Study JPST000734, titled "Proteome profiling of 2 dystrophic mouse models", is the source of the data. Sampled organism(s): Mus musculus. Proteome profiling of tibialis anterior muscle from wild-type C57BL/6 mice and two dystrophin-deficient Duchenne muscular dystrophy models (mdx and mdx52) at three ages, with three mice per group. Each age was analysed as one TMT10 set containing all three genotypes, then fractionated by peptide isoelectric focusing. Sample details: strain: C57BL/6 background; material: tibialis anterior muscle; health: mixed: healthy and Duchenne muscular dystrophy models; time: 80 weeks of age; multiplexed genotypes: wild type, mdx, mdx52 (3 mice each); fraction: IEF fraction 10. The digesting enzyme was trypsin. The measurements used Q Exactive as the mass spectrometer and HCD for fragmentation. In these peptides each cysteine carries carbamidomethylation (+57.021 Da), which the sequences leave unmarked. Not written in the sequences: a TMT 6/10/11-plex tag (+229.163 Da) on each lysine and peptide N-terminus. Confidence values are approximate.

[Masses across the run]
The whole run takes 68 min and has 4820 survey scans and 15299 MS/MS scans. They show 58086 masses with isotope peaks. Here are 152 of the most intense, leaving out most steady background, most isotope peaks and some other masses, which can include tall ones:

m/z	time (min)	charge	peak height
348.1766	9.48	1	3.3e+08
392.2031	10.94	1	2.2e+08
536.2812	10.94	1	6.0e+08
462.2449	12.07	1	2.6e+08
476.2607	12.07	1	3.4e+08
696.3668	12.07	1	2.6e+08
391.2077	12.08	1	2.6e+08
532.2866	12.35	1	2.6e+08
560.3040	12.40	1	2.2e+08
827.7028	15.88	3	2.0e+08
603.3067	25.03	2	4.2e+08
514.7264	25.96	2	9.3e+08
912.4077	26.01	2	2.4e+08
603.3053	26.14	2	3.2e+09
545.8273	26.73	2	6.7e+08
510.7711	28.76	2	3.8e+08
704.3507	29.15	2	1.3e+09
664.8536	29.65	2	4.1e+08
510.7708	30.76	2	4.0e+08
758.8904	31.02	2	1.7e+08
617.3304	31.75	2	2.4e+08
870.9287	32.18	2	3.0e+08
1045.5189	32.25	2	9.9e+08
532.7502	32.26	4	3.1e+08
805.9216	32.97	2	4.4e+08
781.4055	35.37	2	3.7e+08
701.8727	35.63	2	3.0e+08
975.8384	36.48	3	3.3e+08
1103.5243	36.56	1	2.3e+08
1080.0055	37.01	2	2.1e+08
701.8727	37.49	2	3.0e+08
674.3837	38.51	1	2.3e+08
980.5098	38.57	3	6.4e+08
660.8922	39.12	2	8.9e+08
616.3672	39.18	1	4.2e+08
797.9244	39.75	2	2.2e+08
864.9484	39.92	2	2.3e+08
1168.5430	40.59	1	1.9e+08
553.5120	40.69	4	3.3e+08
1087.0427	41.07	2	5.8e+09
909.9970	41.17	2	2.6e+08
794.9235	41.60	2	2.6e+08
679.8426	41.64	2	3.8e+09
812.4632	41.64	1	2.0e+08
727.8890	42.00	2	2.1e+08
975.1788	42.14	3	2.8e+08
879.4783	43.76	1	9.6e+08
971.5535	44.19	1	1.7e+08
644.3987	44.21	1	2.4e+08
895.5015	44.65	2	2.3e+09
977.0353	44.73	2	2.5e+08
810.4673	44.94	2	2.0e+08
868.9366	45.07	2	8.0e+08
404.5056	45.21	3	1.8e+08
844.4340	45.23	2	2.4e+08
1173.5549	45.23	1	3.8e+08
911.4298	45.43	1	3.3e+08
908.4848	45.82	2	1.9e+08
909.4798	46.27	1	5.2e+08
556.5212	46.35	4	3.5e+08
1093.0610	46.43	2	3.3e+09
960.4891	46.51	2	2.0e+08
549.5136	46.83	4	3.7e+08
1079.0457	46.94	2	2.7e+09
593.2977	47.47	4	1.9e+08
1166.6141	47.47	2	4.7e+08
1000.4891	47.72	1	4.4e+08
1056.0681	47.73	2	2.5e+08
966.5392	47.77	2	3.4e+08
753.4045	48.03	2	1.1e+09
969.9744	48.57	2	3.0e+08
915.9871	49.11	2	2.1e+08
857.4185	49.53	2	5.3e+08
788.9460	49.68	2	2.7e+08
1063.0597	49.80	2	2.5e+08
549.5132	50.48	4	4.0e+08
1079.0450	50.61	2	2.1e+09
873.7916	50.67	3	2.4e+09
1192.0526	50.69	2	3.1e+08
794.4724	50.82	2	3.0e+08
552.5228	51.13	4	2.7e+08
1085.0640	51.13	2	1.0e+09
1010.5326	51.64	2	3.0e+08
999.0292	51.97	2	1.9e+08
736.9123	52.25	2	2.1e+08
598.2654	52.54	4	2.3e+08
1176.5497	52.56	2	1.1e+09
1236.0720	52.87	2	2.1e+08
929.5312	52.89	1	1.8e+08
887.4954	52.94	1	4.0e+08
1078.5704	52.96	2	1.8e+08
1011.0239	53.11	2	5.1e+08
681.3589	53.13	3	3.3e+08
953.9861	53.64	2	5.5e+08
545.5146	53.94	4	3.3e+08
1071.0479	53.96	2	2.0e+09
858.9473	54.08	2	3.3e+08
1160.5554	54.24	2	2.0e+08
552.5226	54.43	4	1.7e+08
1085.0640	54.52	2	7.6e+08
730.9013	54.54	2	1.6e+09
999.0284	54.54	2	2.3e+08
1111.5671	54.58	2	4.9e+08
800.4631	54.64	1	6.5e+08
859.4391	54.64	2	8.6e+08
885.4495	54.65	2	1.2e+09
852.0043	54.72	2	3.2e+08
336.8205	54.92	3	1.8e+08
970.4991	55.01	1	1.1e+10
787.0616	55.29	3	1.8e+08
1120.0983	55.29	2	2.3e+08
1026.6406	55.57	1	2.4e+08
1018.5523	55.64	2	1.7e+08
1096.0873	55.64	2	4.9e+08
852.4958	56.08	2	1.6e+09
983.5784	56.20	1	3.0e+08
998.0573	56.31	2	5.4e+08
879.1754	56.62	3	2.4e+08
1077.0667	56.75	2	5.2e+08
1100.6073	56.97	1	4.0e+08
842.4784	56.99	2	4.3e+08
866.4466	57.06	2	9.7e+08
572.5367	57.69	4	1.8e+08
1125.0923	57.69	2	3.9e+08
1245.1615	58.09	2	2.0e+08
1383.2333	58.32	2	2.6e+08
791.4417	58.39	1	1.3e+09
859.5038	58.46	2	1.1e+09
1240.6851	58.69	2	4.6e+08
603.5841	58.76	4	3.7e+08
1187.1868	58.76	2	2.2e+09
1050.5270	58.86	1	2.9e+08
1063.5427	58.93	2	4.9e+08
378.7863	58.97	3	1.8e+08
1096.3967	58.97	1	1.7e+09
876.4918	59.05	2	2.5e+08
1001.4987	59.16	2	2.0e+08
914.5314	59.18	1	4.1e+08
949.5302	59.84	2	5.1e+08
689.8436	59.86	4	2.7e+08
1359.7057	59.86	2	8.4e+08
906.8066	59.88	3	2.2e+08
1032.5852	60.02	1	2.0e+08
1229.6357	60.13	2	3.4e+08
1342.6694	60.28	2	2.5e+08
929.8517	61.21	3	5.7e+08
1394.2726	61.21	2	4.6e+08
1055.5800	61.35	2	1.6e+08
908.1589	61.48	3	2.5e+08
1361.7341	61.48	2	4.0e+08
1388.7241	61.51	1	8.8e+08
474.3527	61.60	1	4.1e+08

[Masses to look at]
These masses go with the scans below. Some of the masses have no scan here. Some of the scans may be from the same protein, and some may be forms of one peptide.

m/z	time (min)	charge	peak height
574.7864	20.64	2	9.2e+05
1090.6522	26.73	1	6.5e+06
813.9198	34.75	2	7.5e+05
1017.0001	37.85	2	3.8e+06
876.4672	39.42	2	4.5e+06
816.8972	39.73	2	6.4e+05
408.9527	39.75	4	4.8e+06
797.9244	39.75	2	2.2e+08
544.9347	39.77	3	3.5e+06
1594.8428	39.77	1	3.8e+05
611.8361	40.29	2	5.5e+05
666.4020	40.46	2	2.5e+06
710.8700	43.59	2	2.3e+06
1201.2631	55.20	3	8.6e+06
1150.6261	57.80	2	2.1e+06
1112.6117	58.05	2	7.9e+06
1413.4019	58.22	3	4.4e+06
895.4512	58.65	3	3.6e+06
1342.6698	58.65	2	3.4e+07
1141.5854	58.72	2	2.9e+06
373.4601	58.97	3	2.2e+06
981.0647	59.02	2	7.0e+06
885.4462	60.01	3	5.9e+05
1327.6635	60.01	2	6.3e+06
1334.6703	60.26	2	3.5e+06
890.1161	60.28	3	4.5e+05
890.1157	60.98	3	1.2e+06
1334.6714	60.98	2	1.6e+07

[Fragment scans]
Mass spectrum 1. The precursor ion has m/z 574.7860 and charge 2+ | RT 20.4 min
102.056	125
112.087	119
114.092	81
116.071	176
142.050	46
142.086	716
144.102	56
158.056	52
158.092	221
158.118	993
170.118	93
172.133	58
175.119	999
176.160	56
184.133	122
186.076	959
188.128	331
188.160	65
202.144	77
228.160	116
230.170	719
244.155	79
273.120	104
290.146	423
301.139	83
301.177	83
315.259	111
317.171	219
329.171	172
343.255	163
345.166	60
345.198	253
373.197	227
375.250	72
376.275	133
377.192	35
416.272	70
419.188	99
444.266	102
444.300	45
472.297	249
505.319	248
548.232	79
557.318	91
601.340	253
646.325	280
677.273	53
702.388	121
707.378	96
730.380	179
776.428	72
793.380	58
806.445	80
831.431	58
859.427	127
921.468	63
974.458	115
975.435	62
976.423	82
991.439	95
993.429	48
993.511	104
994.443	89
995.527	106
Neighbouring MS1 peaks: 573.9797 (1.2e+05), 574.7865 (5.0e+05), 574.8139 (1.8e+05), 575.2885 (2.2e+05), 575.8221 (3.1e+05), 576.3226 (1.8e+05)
Suggested sequence: LEEEEDR (prob. 0.99)
Peak identities:
m/z 175.119: y1
m/z 290.146: y2
m/z 419.188: y3
m/z 548.232: y4
m/z 677.273: y5
m/z 343.255: b1
m/z 472.297: b2
m/z 601.340: b3
m/z 730.380: b4
m/z 859.427: b5
m/z 974.458: b6
m/z 158.092: y1-NH3
m/z 273.120: y2-NH3
m/z 315.259: a1
m/z 444.300: a2
m/z 702.388: a4
m/z 831.431: a5
m/z 102.056: imm. E
m/z 112.087: imm. R-NH3
m/z 230.170: whole tag

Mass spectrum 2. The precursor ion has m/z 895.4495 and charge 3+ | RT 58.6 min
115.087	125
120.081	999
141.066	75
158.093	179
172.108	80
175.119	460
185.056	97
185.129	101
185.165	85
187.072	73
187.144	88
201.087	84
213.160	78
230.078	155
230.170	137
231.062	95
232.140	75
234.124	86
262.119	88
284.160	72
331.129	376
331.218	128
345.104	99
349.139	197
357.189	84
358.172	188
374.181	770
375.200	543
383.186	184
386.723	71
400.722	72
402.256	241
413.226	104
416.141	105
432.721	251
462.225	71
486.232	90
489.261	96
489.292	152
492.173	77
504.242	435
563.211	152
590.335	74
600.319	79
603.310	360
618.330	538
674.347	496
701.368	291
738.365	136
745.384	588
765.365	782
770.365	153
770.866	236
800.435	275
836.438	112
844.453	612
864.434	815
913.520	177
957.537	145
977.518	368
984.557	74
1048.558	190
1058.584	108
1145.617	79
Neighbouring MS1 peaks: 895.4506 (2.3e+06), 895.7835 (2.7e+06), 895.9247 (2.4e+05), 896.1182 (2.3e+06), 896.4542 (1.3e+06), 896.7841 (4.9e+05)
Suggested sequence: TASEM[Oxidation]VLADDNFSTIVAAVEE[Methyl]GR (prob. 0.90)
Peak identities:
m/z 175.119: y1
m/z 232.140: y2
m/z 375.200: y3
m/z 504.242: y4
m/z 603.310: y5
m/z 674.347: y6
m/z 745.384: y7
m/z 844.453: y8
m/z 957.537: y9
m/z 1058.584: y10
m/z 1145.617: y11
m/z 331.218: b1
m/z 402.256: b2
m/z 489.292: b3
m/z 618.330: b4
m/z 765.365: b5
m/z 864.434: b6
m/z 977.518: b7
m/z 1048.558: b8
m/z 158.093: y1-NH3
m/z 357.189: y3-H2O
m/z 358.172: y3-NH3
m/z 486.232: y4-H2O
m/z 600.319: b4-H2O
m/z 701.368: b5-CH4SO
m/z 800.435: b6-CH4SO
m/z 913.520: b7-CH4SO
m/z 984.557: b8-CH4SO
m/z 590.335: a4
m/z 836.438: a6
m/z 185.129: internal-LA
m/z 185.165: internal-VL-CO
m/z 187.072: internal-AD
m/z 201.087: internal-E[Methyl]G
m/z 213.160: internal-VL
m/z 230.078: internal-DN
m/z 231.062: internal-DD
m/z 234.124: internal-NF-CO
m/z 262.119: internal-NF
m/z 345.104: internal-DDN
m/z 416.141: internal-ADDN
m/z 492.173: internal-DDNF
m/z 120.081: imm. F
m/z 230.170: whole tag

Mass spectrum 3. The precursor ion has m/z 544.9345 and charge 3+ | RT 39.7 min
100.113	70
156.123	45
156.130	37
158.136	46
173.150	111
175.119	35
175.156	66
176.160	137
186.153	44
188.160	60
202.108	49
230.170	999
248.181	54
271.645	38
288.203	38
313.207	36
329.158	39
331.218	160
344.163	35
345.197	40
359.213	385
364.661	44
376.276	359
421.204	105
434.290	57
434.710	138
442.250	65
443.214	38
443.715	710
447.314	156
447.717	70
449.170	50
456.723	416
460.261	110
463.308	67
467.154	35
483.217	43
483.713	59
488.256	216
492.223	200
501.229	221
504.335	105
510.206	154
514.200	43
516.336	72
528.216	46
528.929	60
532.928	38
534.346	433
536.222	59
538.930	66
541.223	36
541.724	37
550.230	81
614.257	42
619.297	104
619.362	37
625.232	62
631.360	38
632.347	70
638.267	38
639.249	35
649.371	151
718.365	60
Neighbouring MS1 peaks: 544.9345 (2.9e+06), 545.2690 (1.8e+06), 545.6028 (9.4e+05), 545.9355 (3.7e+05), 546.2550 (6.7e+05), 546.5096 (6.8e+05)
Suggested sequence: EEMVLDDSAK and a calcium ion in place of two protons (+37.947 Da), position not fixed by the fragments (prob. 0.90)
Peak identities:
m/z 376.276: y1
m/z 447.314: y2
m/z 534.346: y3
m/z 344.163: y4(2+)
m/z 359.213: b1
m/z 488.256: b2
m/z 619.297: b3
m/z 718.365: b4
m/z 516.336: y3-H2O
m/z 331.218: a1
m/z 460.261: a2
m/z 538.930: precursor-H2O(3+)
m/z 230.170: whole tag

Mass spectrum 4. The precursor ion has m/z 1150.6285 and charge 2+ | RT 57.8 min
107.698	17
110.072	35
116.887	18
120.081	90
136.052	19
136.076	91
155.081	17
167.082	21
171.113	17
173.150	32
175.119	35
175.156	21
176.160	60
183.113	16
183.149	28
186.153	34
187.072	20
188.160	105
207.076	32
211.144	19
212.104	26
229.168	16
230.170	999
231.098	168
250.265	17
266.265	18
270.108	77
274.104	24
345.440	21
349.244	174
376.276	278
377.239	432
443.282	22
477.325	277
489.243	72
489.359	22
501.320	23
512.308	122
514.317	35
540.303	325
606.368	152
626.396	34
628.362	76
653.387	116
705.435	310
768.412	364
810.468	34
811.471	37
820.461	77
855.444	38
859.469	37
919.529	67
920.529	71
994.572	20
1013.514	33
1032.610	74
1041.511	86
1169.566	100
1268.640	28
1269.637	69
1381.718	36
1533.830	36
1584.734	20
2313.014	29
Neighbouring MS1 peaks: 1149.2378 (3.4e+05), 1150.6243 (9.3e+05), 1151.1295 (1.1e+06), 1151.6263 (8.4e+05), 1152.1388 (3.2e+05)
Suggested sequence: FYLDSGEQVLVDVETK (prob. 0.99)
Peak identities:
m/z 376.276: y1
m/z 477.325: y2
m/z 606.368: y3
m/z 705.435: y4
m/z 820.461: y5
m/z 919.529: y6
m/z 1032.610: y7
m/z 377.239: b1
m/z 540.303: b2
m/z 653.387: b3
m/z 768.412: b4
m/z 855.444: b5
m/z 1041.511: b7
m/z 1169.566: b8
m/z 1268.640: b9
m/z 1381.718: b10
m/z 349.244: a1
m/z 512.308: a2
m/z 1013.514: a7
m/z 187.072: internal-GE
m/z 231.098: internal-ET
m/z 274.104: internal-SGE
m/z 120.081: imm. F
m/z 136.076: imm. Y
m/z 230.170: whole tag
m/z 920.529: y6 iso1

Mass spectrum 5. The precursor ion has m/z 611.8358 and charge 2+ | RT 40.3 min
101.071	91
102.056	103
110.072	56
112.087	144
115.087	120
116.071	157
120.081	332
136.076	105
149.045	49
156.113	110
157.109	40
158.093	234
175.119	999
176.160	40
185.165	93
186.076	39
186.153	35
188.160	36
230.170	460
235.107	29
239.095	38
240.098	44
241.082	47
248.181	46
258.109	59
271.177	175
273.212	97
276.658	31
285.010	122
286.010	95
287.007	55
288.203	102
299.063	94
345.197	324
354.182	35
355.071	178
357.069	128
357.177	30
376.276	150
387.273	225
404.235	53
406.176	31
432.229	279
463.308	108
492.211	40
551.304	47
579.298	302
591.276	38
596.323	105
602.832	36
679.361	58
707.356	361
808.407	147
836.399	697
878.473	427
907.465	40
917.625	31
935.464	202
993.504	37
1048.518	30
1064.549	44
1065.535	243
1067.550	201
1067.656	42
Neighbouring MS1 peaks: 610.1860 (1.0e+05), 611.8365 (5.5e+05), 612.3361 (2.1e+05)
Suggested sequence: DSFQEVLR (prob. 0.99)
Peak identities:
m/z 175.119: y1
m/z 288.203: y2
m/z 387.273: y3
m/z 878.473: y7
m/z 345.197: b1
m/z 432.229: b2
m/z 579.298: b3
m/z 707.356: b4
m/z 836.399: b5
m/z 935.464: b6
m/z 157.109: y1-H2O
m/z 158.093: y1-NH3
m/z 271.177: y2-NH3
m/z 404.235: a2
m/z 551.304: a3
m/z 679.361: a4
m/z 808.407: a5
m/z 602.832: precursor-H2O(2+)
m/z 235.107: internal-SF
m/z 240.098: internal-QE-H2O
m/z 258.109: internal-QE
m/z 357.177: internal-QEV
m/z 492.211: internal-SFQE
m/z 101.071: imm. Q
m/z 102.056: imm. E
m/z 112.087: imm. R-NH3
m/z 120.081: imm. F
m/z 230.170: whole tag

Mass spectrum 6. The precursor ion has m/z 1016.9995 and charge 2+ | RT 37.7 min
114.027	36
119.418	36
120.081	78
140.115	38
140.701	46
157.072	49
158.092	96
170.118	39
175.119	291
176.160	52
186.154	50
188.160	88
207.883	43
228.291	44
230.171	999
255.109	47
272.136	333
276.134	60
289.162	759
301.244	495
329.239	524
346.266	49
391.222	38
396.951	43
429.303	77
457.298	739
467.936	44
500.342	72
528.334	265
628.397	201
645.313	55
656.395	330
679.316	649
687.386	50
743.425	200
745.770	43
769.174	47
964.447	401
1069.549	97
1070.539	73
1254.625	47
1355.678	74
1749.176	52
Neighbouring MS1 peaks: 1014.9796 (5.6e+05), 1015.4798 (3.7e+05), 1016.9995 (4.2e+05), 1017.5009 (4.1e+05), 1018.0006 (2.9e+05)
Suggested sequence: VQAQSPNDGLDFQDNR (prob. 0.99)
Peak identities:
m/z 175.119: y1
m/z 289.162: y2
m/z 679.316: y5
m/z 964.447: y8
m/z 329.239: b1
m/z 457.298: b2
m/z 528.334: b3
m/z 656.395: b4
m/z 743.425: b5
m/z 1069.549: b8
m/z 158.092: y1-NH3
m/z 272.136: y2-NH3
m/z 301.244: a1
m/z 429.303: a2
m/z 500.342: a3
m/z 628.397: a4
m/z 276.134: internal-FQ
m/z 120.081: imm. F
m/z 230.171: whole tag

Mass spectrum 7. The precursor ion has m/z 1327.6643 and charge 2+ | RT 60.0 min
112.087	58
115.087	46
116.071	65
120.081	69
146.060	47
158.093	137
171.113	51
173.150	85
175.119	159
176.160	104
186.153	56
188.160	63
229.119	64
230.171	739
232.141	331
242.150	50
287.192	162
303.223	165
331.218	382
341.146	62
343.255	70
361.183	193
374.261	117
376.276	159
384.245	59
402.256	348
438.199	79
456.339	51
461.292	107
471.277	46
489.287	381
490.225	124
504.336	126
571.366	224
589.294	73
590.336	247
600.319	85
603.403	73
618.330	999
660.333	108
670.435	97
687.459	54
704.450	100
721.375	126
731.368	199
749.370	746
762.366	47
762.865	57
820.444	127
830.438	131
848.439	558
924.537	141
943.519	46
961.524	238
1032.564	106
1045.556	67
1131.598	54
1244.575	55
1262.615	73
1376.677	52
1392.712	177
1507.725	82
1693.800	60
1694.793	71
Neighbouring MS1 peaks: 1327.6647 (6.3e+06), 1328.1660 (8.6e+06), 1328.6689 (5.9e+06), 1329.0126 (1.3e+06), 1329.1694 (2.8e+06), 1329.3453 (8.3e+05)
Against scan 2, the neutral mass is about 30.01 Da lighter. Recurring here: scan 2's b1, b2, b3, b4, y1 and y2.
Suggested sequence: TASEMVLADDNFSTIVAAVEEGR (prob. 0.99)
Peak identities:
m/z 175.119: y1
m/z 232.141: y2
m/z 361.183: y3
m/z 490.225: y4
m/z 589.294: y5
m/z 660.333: y6
m/z 731.368: y7
m/z 830.438: y8
m/z 943.519: y9
m/z 1131.598: y11
m/z 1392.712: y13
m/z 1693.800: y16
m/z 331.218: b1
m/z 402.256: b2
m/z 489.287: b3
m/z 618.330: b4
m/z 749.370: b5
m/z 848.439: b6
m/z 961.524: b7
m/z 1032.564: b8
m/z 1262.615: b10
m/z 158.093: y1-NH3
m/z 384.245: b2-H2O
m/z 471.277: b3-H2O
m/z 600.319: b4-H2O
m/z 1694.793: b14-NH3
m/z 303.223: a1
m/z 374.261: a2
m/z 461.292: a3
m/z 590.336: a4
m/z 721.375: a5
m/z 820.444: a6
m/z 171.113: internal-VA
m/z 229.119: internal-VE
m/z 242.150: internal-VAA
m/z 112.087: imm. R-NH3
m/z 120.081: imm. F
m/z 230.171: whole tag

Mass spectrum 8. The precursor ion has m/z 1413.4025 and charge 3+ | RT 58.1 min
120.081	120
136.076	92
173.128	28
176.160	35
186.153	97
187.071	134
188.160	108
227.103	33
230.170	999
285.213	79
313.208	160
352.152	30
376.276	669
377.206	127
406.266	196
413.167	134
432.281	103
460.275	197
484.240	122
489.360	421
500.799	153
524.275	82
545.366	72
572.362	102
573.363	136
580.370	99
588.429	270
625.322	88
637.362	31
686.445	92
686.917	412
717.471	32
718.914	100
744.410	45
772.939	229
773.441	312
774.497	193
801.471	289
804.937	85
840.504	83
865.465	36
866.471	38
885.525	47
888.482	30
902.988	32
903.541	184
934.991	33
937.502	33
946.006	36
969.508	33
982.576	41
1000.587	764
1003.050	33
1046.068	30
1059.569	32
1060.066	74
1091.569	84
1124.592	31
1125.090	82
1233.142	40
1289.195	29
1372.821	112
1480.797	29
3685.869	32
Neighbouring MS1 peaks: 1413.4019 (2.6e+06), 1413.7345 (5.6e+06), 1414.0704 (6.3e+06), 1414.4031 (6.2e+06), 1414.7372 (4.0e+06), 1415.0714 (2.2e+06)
Suggested sequence: M[Oxidation]FIIDKVDGDVCSLNEFSITGSTYAPEGEVLK (prob. 0.90)
Peak identities:
m/z 376.276: y1
m/z 489.360: y2
m/z 588.429: y3
m/z 717.471: y4
m/z 774.497: y5
m/z 903.541: y6
m/z 1000.587: y7
m/z 500.799: y7(2+)
m/z 377.206: b1
m/z 524.275: b2
m/z 637.362: b3
m/z 865.465: b5
m/z 718.914: b8(2+)
m/z 804.937: b10(2+)
m/z 1091.569: b15(2+)
m/z 885.525: y6-H2O
m/z 982.576: y7-H2O
m/z 460.275: b2-CH4SO
m/z 573.363: b3-CH4SO
m/z 686.445: b4-CH4SO
m/z 801.471: b5-CH4SO
m/z 1372.821: b8-CH4SO
m/z 187.071: internal-EG
m/z 227.103: internal-PE
m/z 352.152: internal-STY
m/z 413.167: internal-PEGE
m/z 572.362: internal-DKV
m/z 625.322: internal-PEGEVL
m/z 120.081: imm. F
m/z 136.076: imm. Y
m/z 230.170: whole tag
m/z 866.471: b5 iso1

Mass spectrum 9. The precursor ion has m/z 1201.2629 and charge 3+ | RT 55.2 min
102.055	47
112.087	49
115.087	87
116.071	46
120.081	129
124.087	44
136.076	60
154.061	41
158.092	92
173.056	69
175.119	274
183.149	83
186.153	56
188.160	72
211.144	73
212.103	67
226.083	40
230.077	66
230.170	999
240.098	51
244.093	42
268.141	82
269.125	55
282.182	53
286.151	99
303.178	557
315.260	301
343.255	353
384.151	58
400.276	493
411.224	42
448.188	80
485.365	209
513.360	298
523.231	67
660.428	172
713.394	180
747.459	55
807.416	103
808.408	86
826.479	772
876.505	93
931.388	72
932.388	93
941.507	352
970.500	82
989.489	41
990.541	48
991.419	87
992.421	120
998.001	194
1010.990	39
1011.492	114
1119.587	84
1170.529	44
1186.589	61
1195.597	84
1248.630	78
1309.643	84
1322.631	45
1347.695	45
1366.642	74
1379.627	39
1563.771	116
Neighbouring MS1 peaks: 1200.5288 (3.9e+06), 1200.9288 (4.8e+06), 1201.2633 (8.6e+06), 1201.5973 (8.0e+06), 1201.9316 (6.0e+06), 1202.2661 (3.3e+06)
Suggested sequence: IGIFSENEEVTDRAYTGREFDDLPLAEQR selected as M+2 (prob. 0.90)
Peak identities:
m/z 175.119: y1
m/z 303.178: y2
m/z 713.394: y6
m/z 826.479: y7
m/z 941.507: y8
m/z 343.255: b1
m/z 400.276: b2
m/z 513.360: b3
m/z 660.428: b4
m/z 747.459: b5
m/z 876.505: b6
m/z 990.541: b7
m/z 1119.587: b8
m/z 1248.630: b9
m/z 1347.695: b10
m/z 1563.771: b12
m/z 158.092: y1-NH3
m/z 286.151: y2-NH3
m/z 315.260: a1
m/z 485.365: a3
m/z 183.149: internal-LP-CO
m/z 211.144: internal-LP
m/z 226.083: internal-EN-H2O
m/z 244.093: internal-EN
m/z 282.182: internal-PLA
m/z 411.224: internal-PLAE
m/z 102.055: imm. E
m/z 112.087: imm. R-NH3
m/z 120.081: imm. F
m/z 136.076: imm. Y
m/z 230.170: whole tag

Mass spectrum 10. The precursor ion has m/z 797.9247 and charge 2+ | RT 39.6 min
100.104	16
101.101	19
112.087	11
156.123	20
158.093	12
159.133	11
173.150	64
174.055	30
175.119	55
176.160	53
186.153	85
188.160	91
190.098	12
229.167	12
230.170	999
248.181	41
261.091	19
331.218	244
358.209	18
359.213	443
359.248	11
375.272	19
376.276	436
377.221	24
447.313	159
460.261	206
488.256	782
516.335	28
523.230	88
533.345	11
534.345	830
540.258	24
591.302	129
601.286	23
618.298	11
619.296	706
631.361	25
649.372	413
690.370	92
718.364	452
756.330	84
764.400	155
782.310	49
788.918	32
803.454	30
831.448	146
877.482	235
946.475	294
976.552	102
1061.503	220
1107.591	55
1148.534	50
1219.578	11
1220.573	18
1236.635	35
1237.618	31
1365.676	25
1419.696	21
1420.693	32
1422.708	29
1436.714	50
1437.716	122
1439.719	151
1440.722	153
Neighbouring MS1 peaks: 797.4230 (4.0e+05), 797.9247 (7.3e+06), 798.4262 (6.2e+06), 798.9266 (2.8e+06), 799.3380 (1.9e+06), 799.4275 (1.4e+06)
Against scan 3, the neutral mass is about 37.95 Da lighter. Recurring here: scan 3's b1, b2, b3, b4, y1, y2 and y3.
Suggested sequence: EEMVLDDSAK (prob. 0.99)
Peak identities:
m/z 376.276: y1
m/z 447.313: y2
m/z 534.345: y3
m/z 649.372: y4
m/z 764.400: y5
m/z 877.482: y6
m/z 976.552: y7
m/z 1107.591: y8
m/z 1236.635: y9
m/z 359.213: b1
m/z 488.256: b2
m/z 619.296: b3
m/z 718.364: b4
m/z 831.448: b5
m/z 946.475: b6
m/z 1061.503: b7
m/z 1148.534: b8
m/z 1219.578: b9
m/z 359.248: y1-NH3
m/z 516.335: y3-H2O
m/z 631.361: y4-H2O
m/z 601.286: b3-H2O
m/z 331.218: a1
m/z 460.261: a2
m/z 591.302: a3
m/z 690.370: a4
m/z 803.454: a5
m/z 788.918: precursor-H2O(2+)
m/z 261.091: internal-EM
m/z 230.170: whole tag

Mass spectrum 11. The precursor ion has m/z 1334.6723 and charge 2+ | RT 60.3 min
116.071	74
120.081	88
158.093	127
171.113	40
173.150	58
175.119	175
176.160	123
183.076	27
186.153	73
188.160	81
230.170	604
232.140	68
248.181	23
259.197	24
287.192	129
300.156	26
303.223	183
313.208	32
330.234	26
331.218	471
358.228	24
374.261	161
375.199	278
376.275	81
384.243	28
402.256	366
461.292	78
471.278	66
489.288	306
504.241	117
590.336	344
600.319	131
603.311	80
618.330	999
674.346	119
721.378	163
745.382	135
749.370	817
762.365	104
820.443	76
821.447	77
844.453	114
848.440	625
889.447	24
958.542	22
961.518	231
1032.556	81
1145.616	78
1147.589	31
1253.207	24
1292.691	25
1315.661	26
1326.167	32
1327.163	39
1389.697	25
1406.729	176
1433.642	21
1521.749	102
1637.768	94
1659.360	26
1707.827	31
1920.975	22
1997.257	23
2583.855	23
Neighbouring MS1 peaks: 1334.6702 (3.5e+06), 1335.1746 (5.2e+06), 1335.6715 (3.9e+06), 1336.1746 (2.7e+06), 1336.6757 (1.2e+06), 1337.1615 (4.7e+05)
Against scan 7, this peptide measures about 14.02 Da heavier. Recurring here: that scan's b3, b4, b5, b6, b7, b8, y1 and y2. Shifted by that mass: scan 7's y3 to 375.199, y4 to 504.241, y5 to 603.311, y6 to 674.346, y7 to 745.382.
Suggested sequence: TASEMVLADDNFSTIVAAVEE[Methyl]GR (prob. 0.85); else none of these (prob. 0.15)
Peak identities:
m/z 175.119: y1
m/z 232.140: y2
m/z 375.199: y3
m/z 504.241: y4
m/z 603.311: y5
m/z 674.346: y6
m/z 745.382: y7
m/z 844.453: y8
m/z 1145.616: y11
m/z 1292.691: y12
m/z 1406.729: y13
m/z 1521.749: y14
m/z 1707.827: y16
m/z 331.218: b1
m/z 402.256: b2
m/z 489.288: b3
m/z 618.330: b4
m/z 749.370: b5
m/z 848.440: b6
m/z 961.518: b7
m/z 1032.556: b8
m/z 1147.589: b9
m/z 158.093: y1-NH3
m/z 1389.697: y13-NH3
m/z 384.243: b2-H2O
m/z 471.278: b3-H2O
m/z 600.319: b4-H2O
m/z 303.223: a1
m/z 374.261: a2
m/z 461.292: a3
m/z 590.336: a4
m/z 721.378: a5
m/z 820.443: a6
m/z 1326.167: precursor-NH3(2+)
m/z 171.113: internal-VA
m/z 300.156: internal-LAD
m/z 120.081: imm. F
m/z 230.170: whole tag
m/z 821.447: a6 iso1

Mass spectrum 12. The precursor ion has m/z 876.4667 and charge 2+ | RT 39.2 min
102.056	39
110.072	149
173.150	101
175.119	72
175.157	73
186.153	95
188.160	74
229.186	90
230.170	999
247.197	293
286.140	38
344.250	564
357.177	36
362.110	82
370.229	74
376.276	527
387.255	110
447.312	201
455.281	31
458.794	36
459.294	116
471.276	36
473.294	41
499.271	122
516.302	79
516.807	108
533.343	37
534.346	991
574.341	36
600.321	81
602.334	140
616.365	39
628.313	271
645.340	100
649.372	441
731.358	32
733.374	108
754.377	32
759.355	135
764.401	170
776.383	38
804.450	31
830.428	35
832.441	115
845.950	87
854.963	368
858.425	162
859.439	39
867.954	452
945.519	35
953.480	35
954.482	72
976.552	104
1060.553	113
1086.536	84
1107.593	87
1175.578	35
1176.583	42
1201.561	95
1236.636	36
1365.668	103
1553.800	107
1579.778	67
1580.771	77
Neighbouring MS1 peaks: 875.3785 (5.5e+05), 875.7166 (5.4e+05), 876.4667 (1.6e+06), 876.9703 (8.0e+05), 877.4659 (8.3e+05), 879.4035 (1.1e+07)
Relative to scan 10, the neutral mass is about 157.08 Da heavier. Recurring here: that scan's y1, y2, y3, y4, y5, y7, y8 and y9. Moved by the same mass: that scan's b1 to 516.302 (b2 here), b2 to 645.340 (b3 here), b3 to 776.383 (b4 here).
Suggested sequence: R[Deamidated]EEMVLDDSAK (prob. 0.90)
Peak identities:
m/z 376.276: y1
m/z 447.312: y2
m/z 534.346: y3
m/z 649.372: y4
m/z 764.401: y5
m/z 976.552: y7
m/z 1107.593: y8
m/z 1236.636: y9
m/z 1365.668: y10
m/z 387.255: b1
m/z 516.302: b2
m/z 645.340: b3
m/z 776.383: b4
m/z 499.271: b2-NH3
m/z 628.313: b3-NH3
m/z 759.355: b4-NH3
m/z 858.425: b5-NH3
m/z 1086.536: b7-NH3
m/z 1201.561: b8-NH3
m/z 867.954: precursor-NH3(2+)
m/z 102.056: imm. E
m/z 230.170: whole tag

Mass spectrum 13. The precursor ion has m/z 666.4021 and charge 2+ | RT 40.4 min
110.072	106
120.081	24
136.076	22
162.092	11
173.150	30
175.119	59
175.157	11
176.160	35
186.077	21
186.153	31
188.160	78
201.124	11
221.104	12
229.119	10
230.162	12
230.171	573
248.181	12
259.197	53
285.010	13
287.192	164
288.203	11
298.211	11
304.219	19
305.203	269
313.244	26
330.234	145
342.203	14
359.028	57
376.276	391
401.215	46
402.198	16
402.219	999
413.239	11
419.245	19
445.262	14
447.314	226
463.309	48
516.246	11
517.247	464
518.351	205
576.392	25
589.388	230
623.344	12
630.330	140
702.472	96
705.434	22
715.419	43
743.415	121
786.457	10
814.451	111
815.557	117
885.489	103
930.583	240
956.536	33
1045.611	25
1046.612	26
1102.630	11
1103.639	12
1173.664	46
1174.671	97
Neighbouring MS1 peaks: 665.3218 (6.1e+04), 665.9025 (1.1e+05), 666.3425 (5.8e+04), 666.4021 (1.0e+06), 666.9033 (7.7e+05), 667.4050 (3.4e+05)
Suggested sequence: GN[Deamidated]DIIAAAK (prob. 0.99)
Peak identities:
m/z 376.276: y1
m/z 447.314: y2
m/z 518.351: y3
m/z 589.388: y4
m/z 702.472: y5
m/z 815.557: y6
m/z 930.583: y7
m/z 1045.611: y8
m/z 287.192: b1
m/z 402.219: b2
m/z 517.247: b3
m/z 630.330: b4
m/z 743.415: b5
m/z 814.451: b6
m/z 885.489: b7
m/z 259.197: a1
m/z 715.419: a5
m/z 786.457: a6
m/z 201.124: internal-DI-CO
m/z 229.119: internal-DI
m/z 298.211: internal-IIA
m/z 342.203: internal-DII
m/z 413.239: internal-DIIA
m/z 230.171: whole tag
m/z 1046.612: y8 iso1

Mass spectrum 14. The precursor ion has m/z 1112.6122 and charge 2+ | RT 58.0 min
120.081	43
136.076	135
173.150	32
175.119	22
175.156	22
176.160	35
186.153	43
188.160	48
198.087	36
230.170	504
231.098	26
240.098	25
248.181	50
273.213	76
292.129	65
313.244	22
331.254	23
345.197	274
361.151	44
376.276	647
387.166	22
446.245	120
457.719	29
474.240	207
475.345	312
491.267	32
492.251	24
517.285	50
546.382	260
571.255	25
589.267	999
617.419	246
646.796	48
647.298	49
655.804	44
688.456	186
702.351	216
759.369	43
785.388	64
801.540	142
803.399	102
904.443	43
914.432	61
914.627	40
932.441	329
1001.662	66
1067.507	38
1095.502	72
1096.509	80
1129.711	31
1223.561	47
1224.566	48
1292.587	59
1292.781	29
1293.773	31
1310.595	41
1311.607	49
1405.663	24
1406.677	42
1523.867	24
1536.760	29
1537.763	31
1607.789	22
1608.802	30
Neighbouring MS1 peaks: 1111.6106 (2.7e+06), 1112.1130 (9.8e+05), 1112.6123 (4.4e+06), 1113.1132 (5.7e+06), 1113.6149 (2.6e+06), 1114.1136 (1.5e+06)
Suggested sequence: DEDITEYQSILAAAVK (prob. 0.99)
Peak identities:
m/z 376.276: y1
m/z 475.345: y2
m/z 546.382: y3
m/z 617.419: y4
m/z 688.456: y5
m/z 801.540: y6
m/z 914.627: y7
m/z 1001.662: y8
m/z 1129.711: y9
m/z 1292.781: y10
m/z 345.197: b1
m/z 474.240: b2
m/z 589.267: b3
m/z 702.351: b4
m/z 803.399: b5
m/z 932.441: b6
m/z 1095.502: b7
m/z 1223.561: b8
m/z 1310.595: b9
m/z 1536.760: b11
m/z 1607.789: b12
m/z 571.255: b3-H2O
m/z 785.388: b5-H2O
m/z 914.432: b6-H2O
m/z 1292.587: b9-H2O
m/z 1405.663: b10-H2O
m/z 446.245: a2
m/z 904.443: a6
m/z 1067.507: a7
m/z 231.098: internal-TE
m/z 292.129: internal-YQ
m/z 136.076: imm. Y
m/z 230.170: whole tag
m/z 1096.509: b7 iso1
m/z 1224.566: b8 iso1
m/z 1311.607: b9 iso1
m/z 1537.763: b11 iso1
m/z 1608.802: b12 iso1

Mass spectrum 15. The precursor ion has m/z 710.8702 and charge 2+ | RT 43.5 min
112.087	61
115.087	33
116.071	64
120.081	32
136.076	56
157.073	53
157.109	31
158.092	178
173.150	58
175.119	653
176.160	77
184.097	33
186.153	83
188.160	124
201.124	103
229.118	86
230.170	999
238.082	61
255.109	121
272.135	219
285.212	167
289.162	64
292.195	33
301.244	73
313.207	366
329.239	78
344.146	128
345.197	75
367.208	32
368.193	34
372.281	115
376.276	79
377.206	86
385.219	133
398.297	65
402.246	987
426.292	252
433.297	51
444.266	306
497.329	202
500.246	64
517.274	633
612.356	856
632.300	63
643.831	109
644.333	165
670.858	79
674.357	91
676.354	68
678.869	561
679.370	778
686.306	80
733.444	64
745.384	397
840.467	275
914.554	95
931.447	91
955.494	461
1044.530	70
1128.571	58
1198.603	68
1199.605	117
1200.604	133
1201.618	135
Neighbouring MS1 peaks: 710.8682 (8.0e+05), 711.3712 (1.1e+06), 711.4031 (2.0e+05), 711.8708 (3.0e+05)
Suggested sequence: M[Oxidation]LADLDDLNR (prob. 0.99)
Peak identities:
m/z 175.119: y1
m/z 289.162: y2
m/z 402.246: y3
m/z 517.274: y4
m/z 632.300: y5
m/z 745.384: y6
m/z 931.447: y8
m/z 1044.530: y9
m/z 377.206: b1
m/z 676.354: b4
m/z 157.109: y1-H2O
m/z 158.092: y1-NH3
m/z 272.135: y2-NH3
m/z 385.219: y3-NH3
m/z 500.246: y4-NH3
m/z 426.292: b2-CH4SO
m/z 497.329: b3-CH4SO
m/z 612.356: b4-CH4SO
m/z 840.467: b6-CH4SO
m/z 955.494: b7-CH4SO
m/z 678.869: precursor-CH4SO(2+)
m/z 344.146: internal-DLD
m/z 112.087: imm. R-NH3
m/z 230.170: whole tag
m/z 679.370: precursor-CH4SO(2+) iso1

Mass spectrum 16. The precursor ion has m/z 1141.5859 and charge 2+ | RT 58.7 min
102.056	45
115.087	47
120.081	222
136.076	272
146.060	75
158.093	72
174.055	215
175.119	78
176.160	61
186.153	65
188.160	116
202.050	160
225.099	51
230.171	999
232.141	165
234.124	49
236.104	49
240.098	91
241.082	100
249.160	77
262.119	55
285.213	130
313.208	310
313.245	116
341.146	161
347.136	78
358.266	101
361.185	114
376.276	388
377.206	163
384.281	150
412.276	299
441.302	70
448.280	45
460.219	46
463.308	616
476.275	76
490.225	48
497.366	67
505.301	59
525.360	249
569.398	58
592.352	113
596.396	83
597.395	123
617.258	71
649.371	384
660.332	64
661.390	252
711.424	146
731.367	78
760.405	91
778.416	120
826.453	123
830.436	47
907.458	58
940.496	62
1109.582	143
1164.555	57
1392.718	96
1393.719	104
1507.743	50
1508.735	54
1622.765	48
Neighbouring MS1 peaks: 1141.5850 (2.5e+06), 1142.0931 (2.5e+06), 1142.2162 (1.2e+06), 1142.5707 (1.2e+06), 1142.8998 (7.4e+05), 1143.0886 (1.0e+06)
Against scan 7, the neutral mass is about 372.16 Da lighter. The peaks in common include scan 7's y1, y2, y3, y4, y6, y7, y8 and y13. Shifted by that mass: scan 7's b5 to 377.206 (b1 here), b6 to 476.275 (b2 here).
Suggested sequence: M[Oxidation]VLADDNFSTIVAAVEEGR (prob. 0.99)
Peak identities:
m/z 175.119: y1
m/z 232.141: y2
m/z 361.185: y3
m/z 490.225: y4
m/z 660.332: y6
m/z 731.367: y7
m/z 830.436: y8
m/z 1392.718: y13
m/z 1507.743: y14
m/z 1622.765: y15
m/z 377.206: b1
m/z 476.275: b2
m/z 158.093: y1-NH3
m/z 412.276: b2-CH4SO
m/z 525.360: b3-CH4SO
m/z 596.396: b4-CH4SO
m/z 711.424: b5-CH4SO
m/z 826.453: b6-CH4SO
m/z 940.496: b7-CH4SO
m/z 448.280: a2
m/z 1109.582: precursor-CH4SO(2+)
m/z 102.056: imm. E
m/z 120.081: imm. F
m/z 230.171: whole tag
m/z 1393.719: y13 iso1
m/z 1508.735: y14 iso1

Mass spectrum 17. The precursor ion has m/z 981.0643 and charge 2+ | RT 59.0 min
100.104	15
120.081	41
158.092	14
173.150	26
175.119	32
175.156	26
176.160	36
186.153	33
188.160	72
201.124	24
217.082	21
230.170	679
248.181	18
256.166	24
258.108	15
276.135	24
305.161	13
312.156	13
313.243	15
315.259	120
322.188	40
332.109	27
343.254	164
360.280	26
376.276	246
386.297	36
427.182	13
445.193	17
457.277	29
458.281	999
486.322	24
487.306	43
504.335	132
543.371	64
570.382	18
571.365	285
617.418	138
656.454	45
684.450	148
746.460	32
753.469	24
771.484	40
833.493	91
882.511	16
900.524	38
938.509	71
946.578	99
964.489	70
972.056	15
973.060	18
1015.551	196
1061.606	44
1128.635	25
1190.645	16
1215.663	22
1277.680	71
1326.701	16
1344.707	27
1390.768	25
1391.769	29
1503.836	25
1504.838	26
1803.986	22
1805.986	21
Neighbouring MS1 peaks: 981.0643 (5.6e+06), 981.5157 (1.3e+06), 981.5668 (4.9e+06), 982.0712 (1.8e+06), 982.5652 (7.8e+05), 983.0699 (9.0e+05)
Suggested sequence: LDIISEDISELQK (prob. 0.99)
Peak identities:
m/z 376.276: y1
m/z 504.335: y2
m/z 617.418: y3
m/z 746.460: y4
m/z 833.493: y5
m/z 946.578: y6
m/z 1061.606: y7
m/z 1190.645: y8
m/z 1277.680: y9
m/z 1390.768: y10
m/z 1503.836: y11
m/z 343.254: b1
m/z 458.281: b2
m/z 571.365: b3
m/z 684.450: b4
m/z 771.484: b5
m/z 900.524: b6
m/z 1015.551: b7
m/z 1128.635: b8
m/z 1215.663: b9
m/z 1344.707: b10
m/z 486.322: y2-H2O
m/z 487.306: y2-NH3
m/z 753.469: b5-H2O
m/z 882.511: b6-H2O
m/z 1326.701: b10-H2O
m/z 315.259: a1
m/z 543.371: a3
m/z 656.454: a4
m/z 972.056: precursor-H2O(2+)
m/z 201.124: internal-IS
m/z 217.082: internal-SE
m/z 332.109: internal-SED
m/z 445.193: internal-ISED
m/z 230.170: whole tag
m/z 1391.769: y10 iso1
m/z 1504.838: y11 iso1

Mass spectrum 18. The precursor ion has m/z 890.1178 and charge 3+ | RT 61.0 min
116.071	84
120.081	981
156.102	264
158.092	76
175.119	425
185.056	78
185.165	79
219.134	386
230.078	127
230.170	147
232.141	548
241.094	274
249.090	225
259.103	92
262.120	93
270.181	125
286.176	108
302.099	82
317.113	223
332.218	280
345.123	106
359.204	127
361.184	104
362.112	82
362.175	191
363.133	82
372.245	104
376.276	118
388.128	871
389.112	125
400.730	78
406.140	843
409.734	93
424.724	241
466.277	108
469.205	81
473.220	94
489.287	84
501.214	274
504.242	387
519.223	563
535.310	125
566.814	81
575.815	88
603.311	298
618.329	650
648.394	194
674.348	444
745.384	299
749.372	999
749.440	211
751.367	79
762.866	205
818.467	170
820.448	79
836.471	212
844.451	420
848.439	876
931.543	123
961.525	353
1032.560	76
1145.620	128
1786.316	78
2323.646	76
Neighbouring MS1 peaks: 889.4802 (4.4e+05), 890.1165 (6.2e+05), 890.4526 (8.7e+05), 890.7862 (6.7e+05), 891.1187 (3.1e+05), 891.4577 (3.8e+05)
Same neutral mass as scan 11, at another charge. A modification may sit on another residue here, which would move the fragments between the two sites. The peaks in common include scan 11's y1, y2, y4, y5, y6, y7, y8 and y11.
Suggested sequence: TASEMVLADDNFSTIVAAVE[Methyl]EGR (prob. 0.85); else TASEMVLADDNFSTIVAAVEE[Methyl]GR (prob. 0.05)
These differ only in where the modification sits.
Peak identities under the best match:
m/z 175.119: y1
m/z 232.141: y2
m/z 361.184: y3
m/z 504.242: y4
m/z 603.311: y5
m/z 674.348: y6
m/z 745.384: y7
m/z 844.451: y8
m/z 1145.620: y11
m/z 489.287: b3
m/z 618.329: b4
m/z 749.372: b5
m/z 848.439: b6
m/z 961.525: b7
m/z 1032.560: b8
m/z 158.092: y1-NH3
m/z 820.448: a6
m/z 230.078: internal-DN
m/z 262.120: internal-NF
m/z 302.099: internal-ADD
m/z 120.081: imm. F
m/z 230.170: whole tag

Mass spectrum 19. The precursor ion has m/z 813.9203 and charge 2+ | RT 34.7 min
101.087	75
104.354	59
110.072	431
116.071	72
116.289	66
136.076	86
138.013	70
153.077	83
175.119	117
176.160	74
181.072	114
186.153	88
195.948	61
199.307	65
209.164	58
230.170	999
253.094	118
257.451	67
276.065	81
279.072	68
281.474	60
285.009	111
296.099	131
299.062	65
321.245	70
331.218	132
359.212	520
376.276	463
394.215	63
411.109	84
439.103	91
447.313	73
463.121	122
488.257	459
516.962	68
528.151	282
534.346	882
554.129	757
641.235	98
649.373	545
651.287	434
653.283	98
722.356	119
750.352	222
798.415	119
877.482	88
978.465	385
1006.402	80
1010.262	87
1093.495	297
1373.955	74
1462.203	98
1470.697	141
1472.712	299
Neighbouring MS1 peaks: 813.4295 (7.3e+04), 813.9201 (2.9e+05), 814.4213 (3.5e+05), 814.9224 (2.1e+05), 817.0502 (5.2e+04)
Compared with scan 10, this peptide measures about 31.99 Da heavier. Shared peaks include scan 10's b1, b2, y1, y2, y3, y4 and y6. Shifted by that mass: that scan's b3 to 651.287, b4 to 750.352, b6 to 978.465, b7 to 1093.495.
Suggested sequence: EEM[Dioxidation]VLDDSAK (prob. 0.90)
Peak identities:
m/z 376.276: y1
m/z 447.313: y2
m/z 534.346: y3
m/z 649.373: y4
m/z 877.482: y6
m/z 359.212: b1
m/z 488.257: b2
m/z 651.287: b3
m/z 750.352: b4
m/z 978.465: b6
m/z 1093.495: b7
m/z 331.218: a1
m/z 722.356: a4
m/z 230.170: whole tag

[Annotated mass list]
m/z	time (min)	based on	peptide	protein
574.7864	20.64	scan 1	LEEEEDR	Myh11 (or a close relative)
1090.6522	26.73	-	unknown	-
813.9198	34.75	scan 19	EEM[Dioxidation]VLDDSAK	Atp2a1
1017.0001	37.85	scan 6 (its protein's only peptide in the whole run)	VQAQSPNDGLDFQDNR	Neu2 (rests on one peptide)
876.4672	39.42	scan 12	R[Deamidated]EEMVLDDSAK	Atp2a1
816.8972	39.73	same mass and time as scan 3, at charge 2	EEMVLDDSAK + a calcium ion in place of two protons (+37.947 Da) (site open)	Atp2a1
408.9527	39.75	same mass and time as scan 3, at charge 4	EEMVLDDSAK with a calcium ion in place of two protons (+37.947 Da); the site is not settled	Atp2a1
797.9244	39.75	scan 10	EEMVLDDSAK	Atp2a1
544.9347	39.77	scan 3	EEMVLDDSAK, carrying a calcium ion in place of two protons (+37.947 Da) at an undetermined site	Atp2a1
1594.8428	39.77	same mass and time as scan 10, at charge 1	EEMVLDDSAK	Atp2a1
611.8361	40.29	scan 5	DSFQEVLR	Col6a3
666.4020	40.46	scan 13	GN[Deamidated]DIIAAAK	Vcl
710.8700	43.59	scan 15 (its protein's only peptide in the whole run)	M[Oxidation]LADLDDLNR	Fyco1 (rests on one peptide)
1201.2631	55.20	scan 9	IGIFSENEEVTDRAYTGREFDDLPLAEQR selected as M+2	Atp2a1
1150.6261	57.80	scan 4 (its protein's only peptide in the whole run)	FYLDSGEQVLVDVETK	Mrps25 (rests on one peptide)
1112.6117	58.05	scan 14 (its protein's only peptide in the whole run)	DEDITEYQSILAAAVK	Gstk1 (rests on one peptide)
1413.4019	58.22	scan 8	M[Oxidation]FIIDKVDGDVCSLNEFSITGSTYAPEGEVLK	Atp2a1
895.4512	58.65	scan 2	TASEM[Oxidation]VLADDNFSTIVAAVEE[Methyl]GR	Atp2a1 (or a close relative)
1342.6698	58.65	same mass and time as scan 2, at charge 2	TASEM[Oxidation]VLADDNFSTIVAAVEE[Methyl]GR	Atp2a1 (or a close relative)
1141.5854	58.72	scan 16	M[Oxidation]VLADDNFSTIVAAVEEGR	Atp2a1 (or a close relative)
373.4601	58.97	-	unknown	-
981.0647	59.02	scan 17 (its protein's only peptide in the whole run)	LDIISEDISELQK	Nup54 (rests on one peptide)
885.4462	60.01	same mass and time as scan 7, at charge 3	TASEMVLADDNFSTIVAAVEEGR	Atp2a1 (or a close relative)
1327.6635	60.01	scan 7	TASEMVLADDNFSTIVAAVEEGR	Atp2a1 (or a close relative)
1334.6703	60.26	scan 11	TASEMVLADDNFSTIVAAVEE[Methyl]GR	Atp2a1 (or a close relative)
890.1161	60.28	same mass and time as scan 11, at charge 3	TASEMVLADDNFSTIVAAVEE[Methyl]GR	Atp2a1 (or a close relative)
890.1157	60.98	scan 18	TASEMVLADDNFSTIVAAVE[Methyl]EGR (site uncertain)	Atp2a1 (or a close relative)
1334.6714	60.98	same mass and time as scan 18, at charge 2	TASEMVLADDNFSTIVAAVE[Methyl]EGR (site uncertain)	Atp2a1 (or a close relative)

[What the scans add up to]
- Scans 2, 3, 7, 8, 9, 10, 11, 12, 16, 18 and 19: 6 peptides of Sarcoplasmic/endoplasmic reticulum calcium ATPase 1 (Atp2a1, Q8R429). These scans cover residues 366-397, 573-583, 639-667 and 729-751 of its 994 residues. 2 of the peptides could also come from a close relative.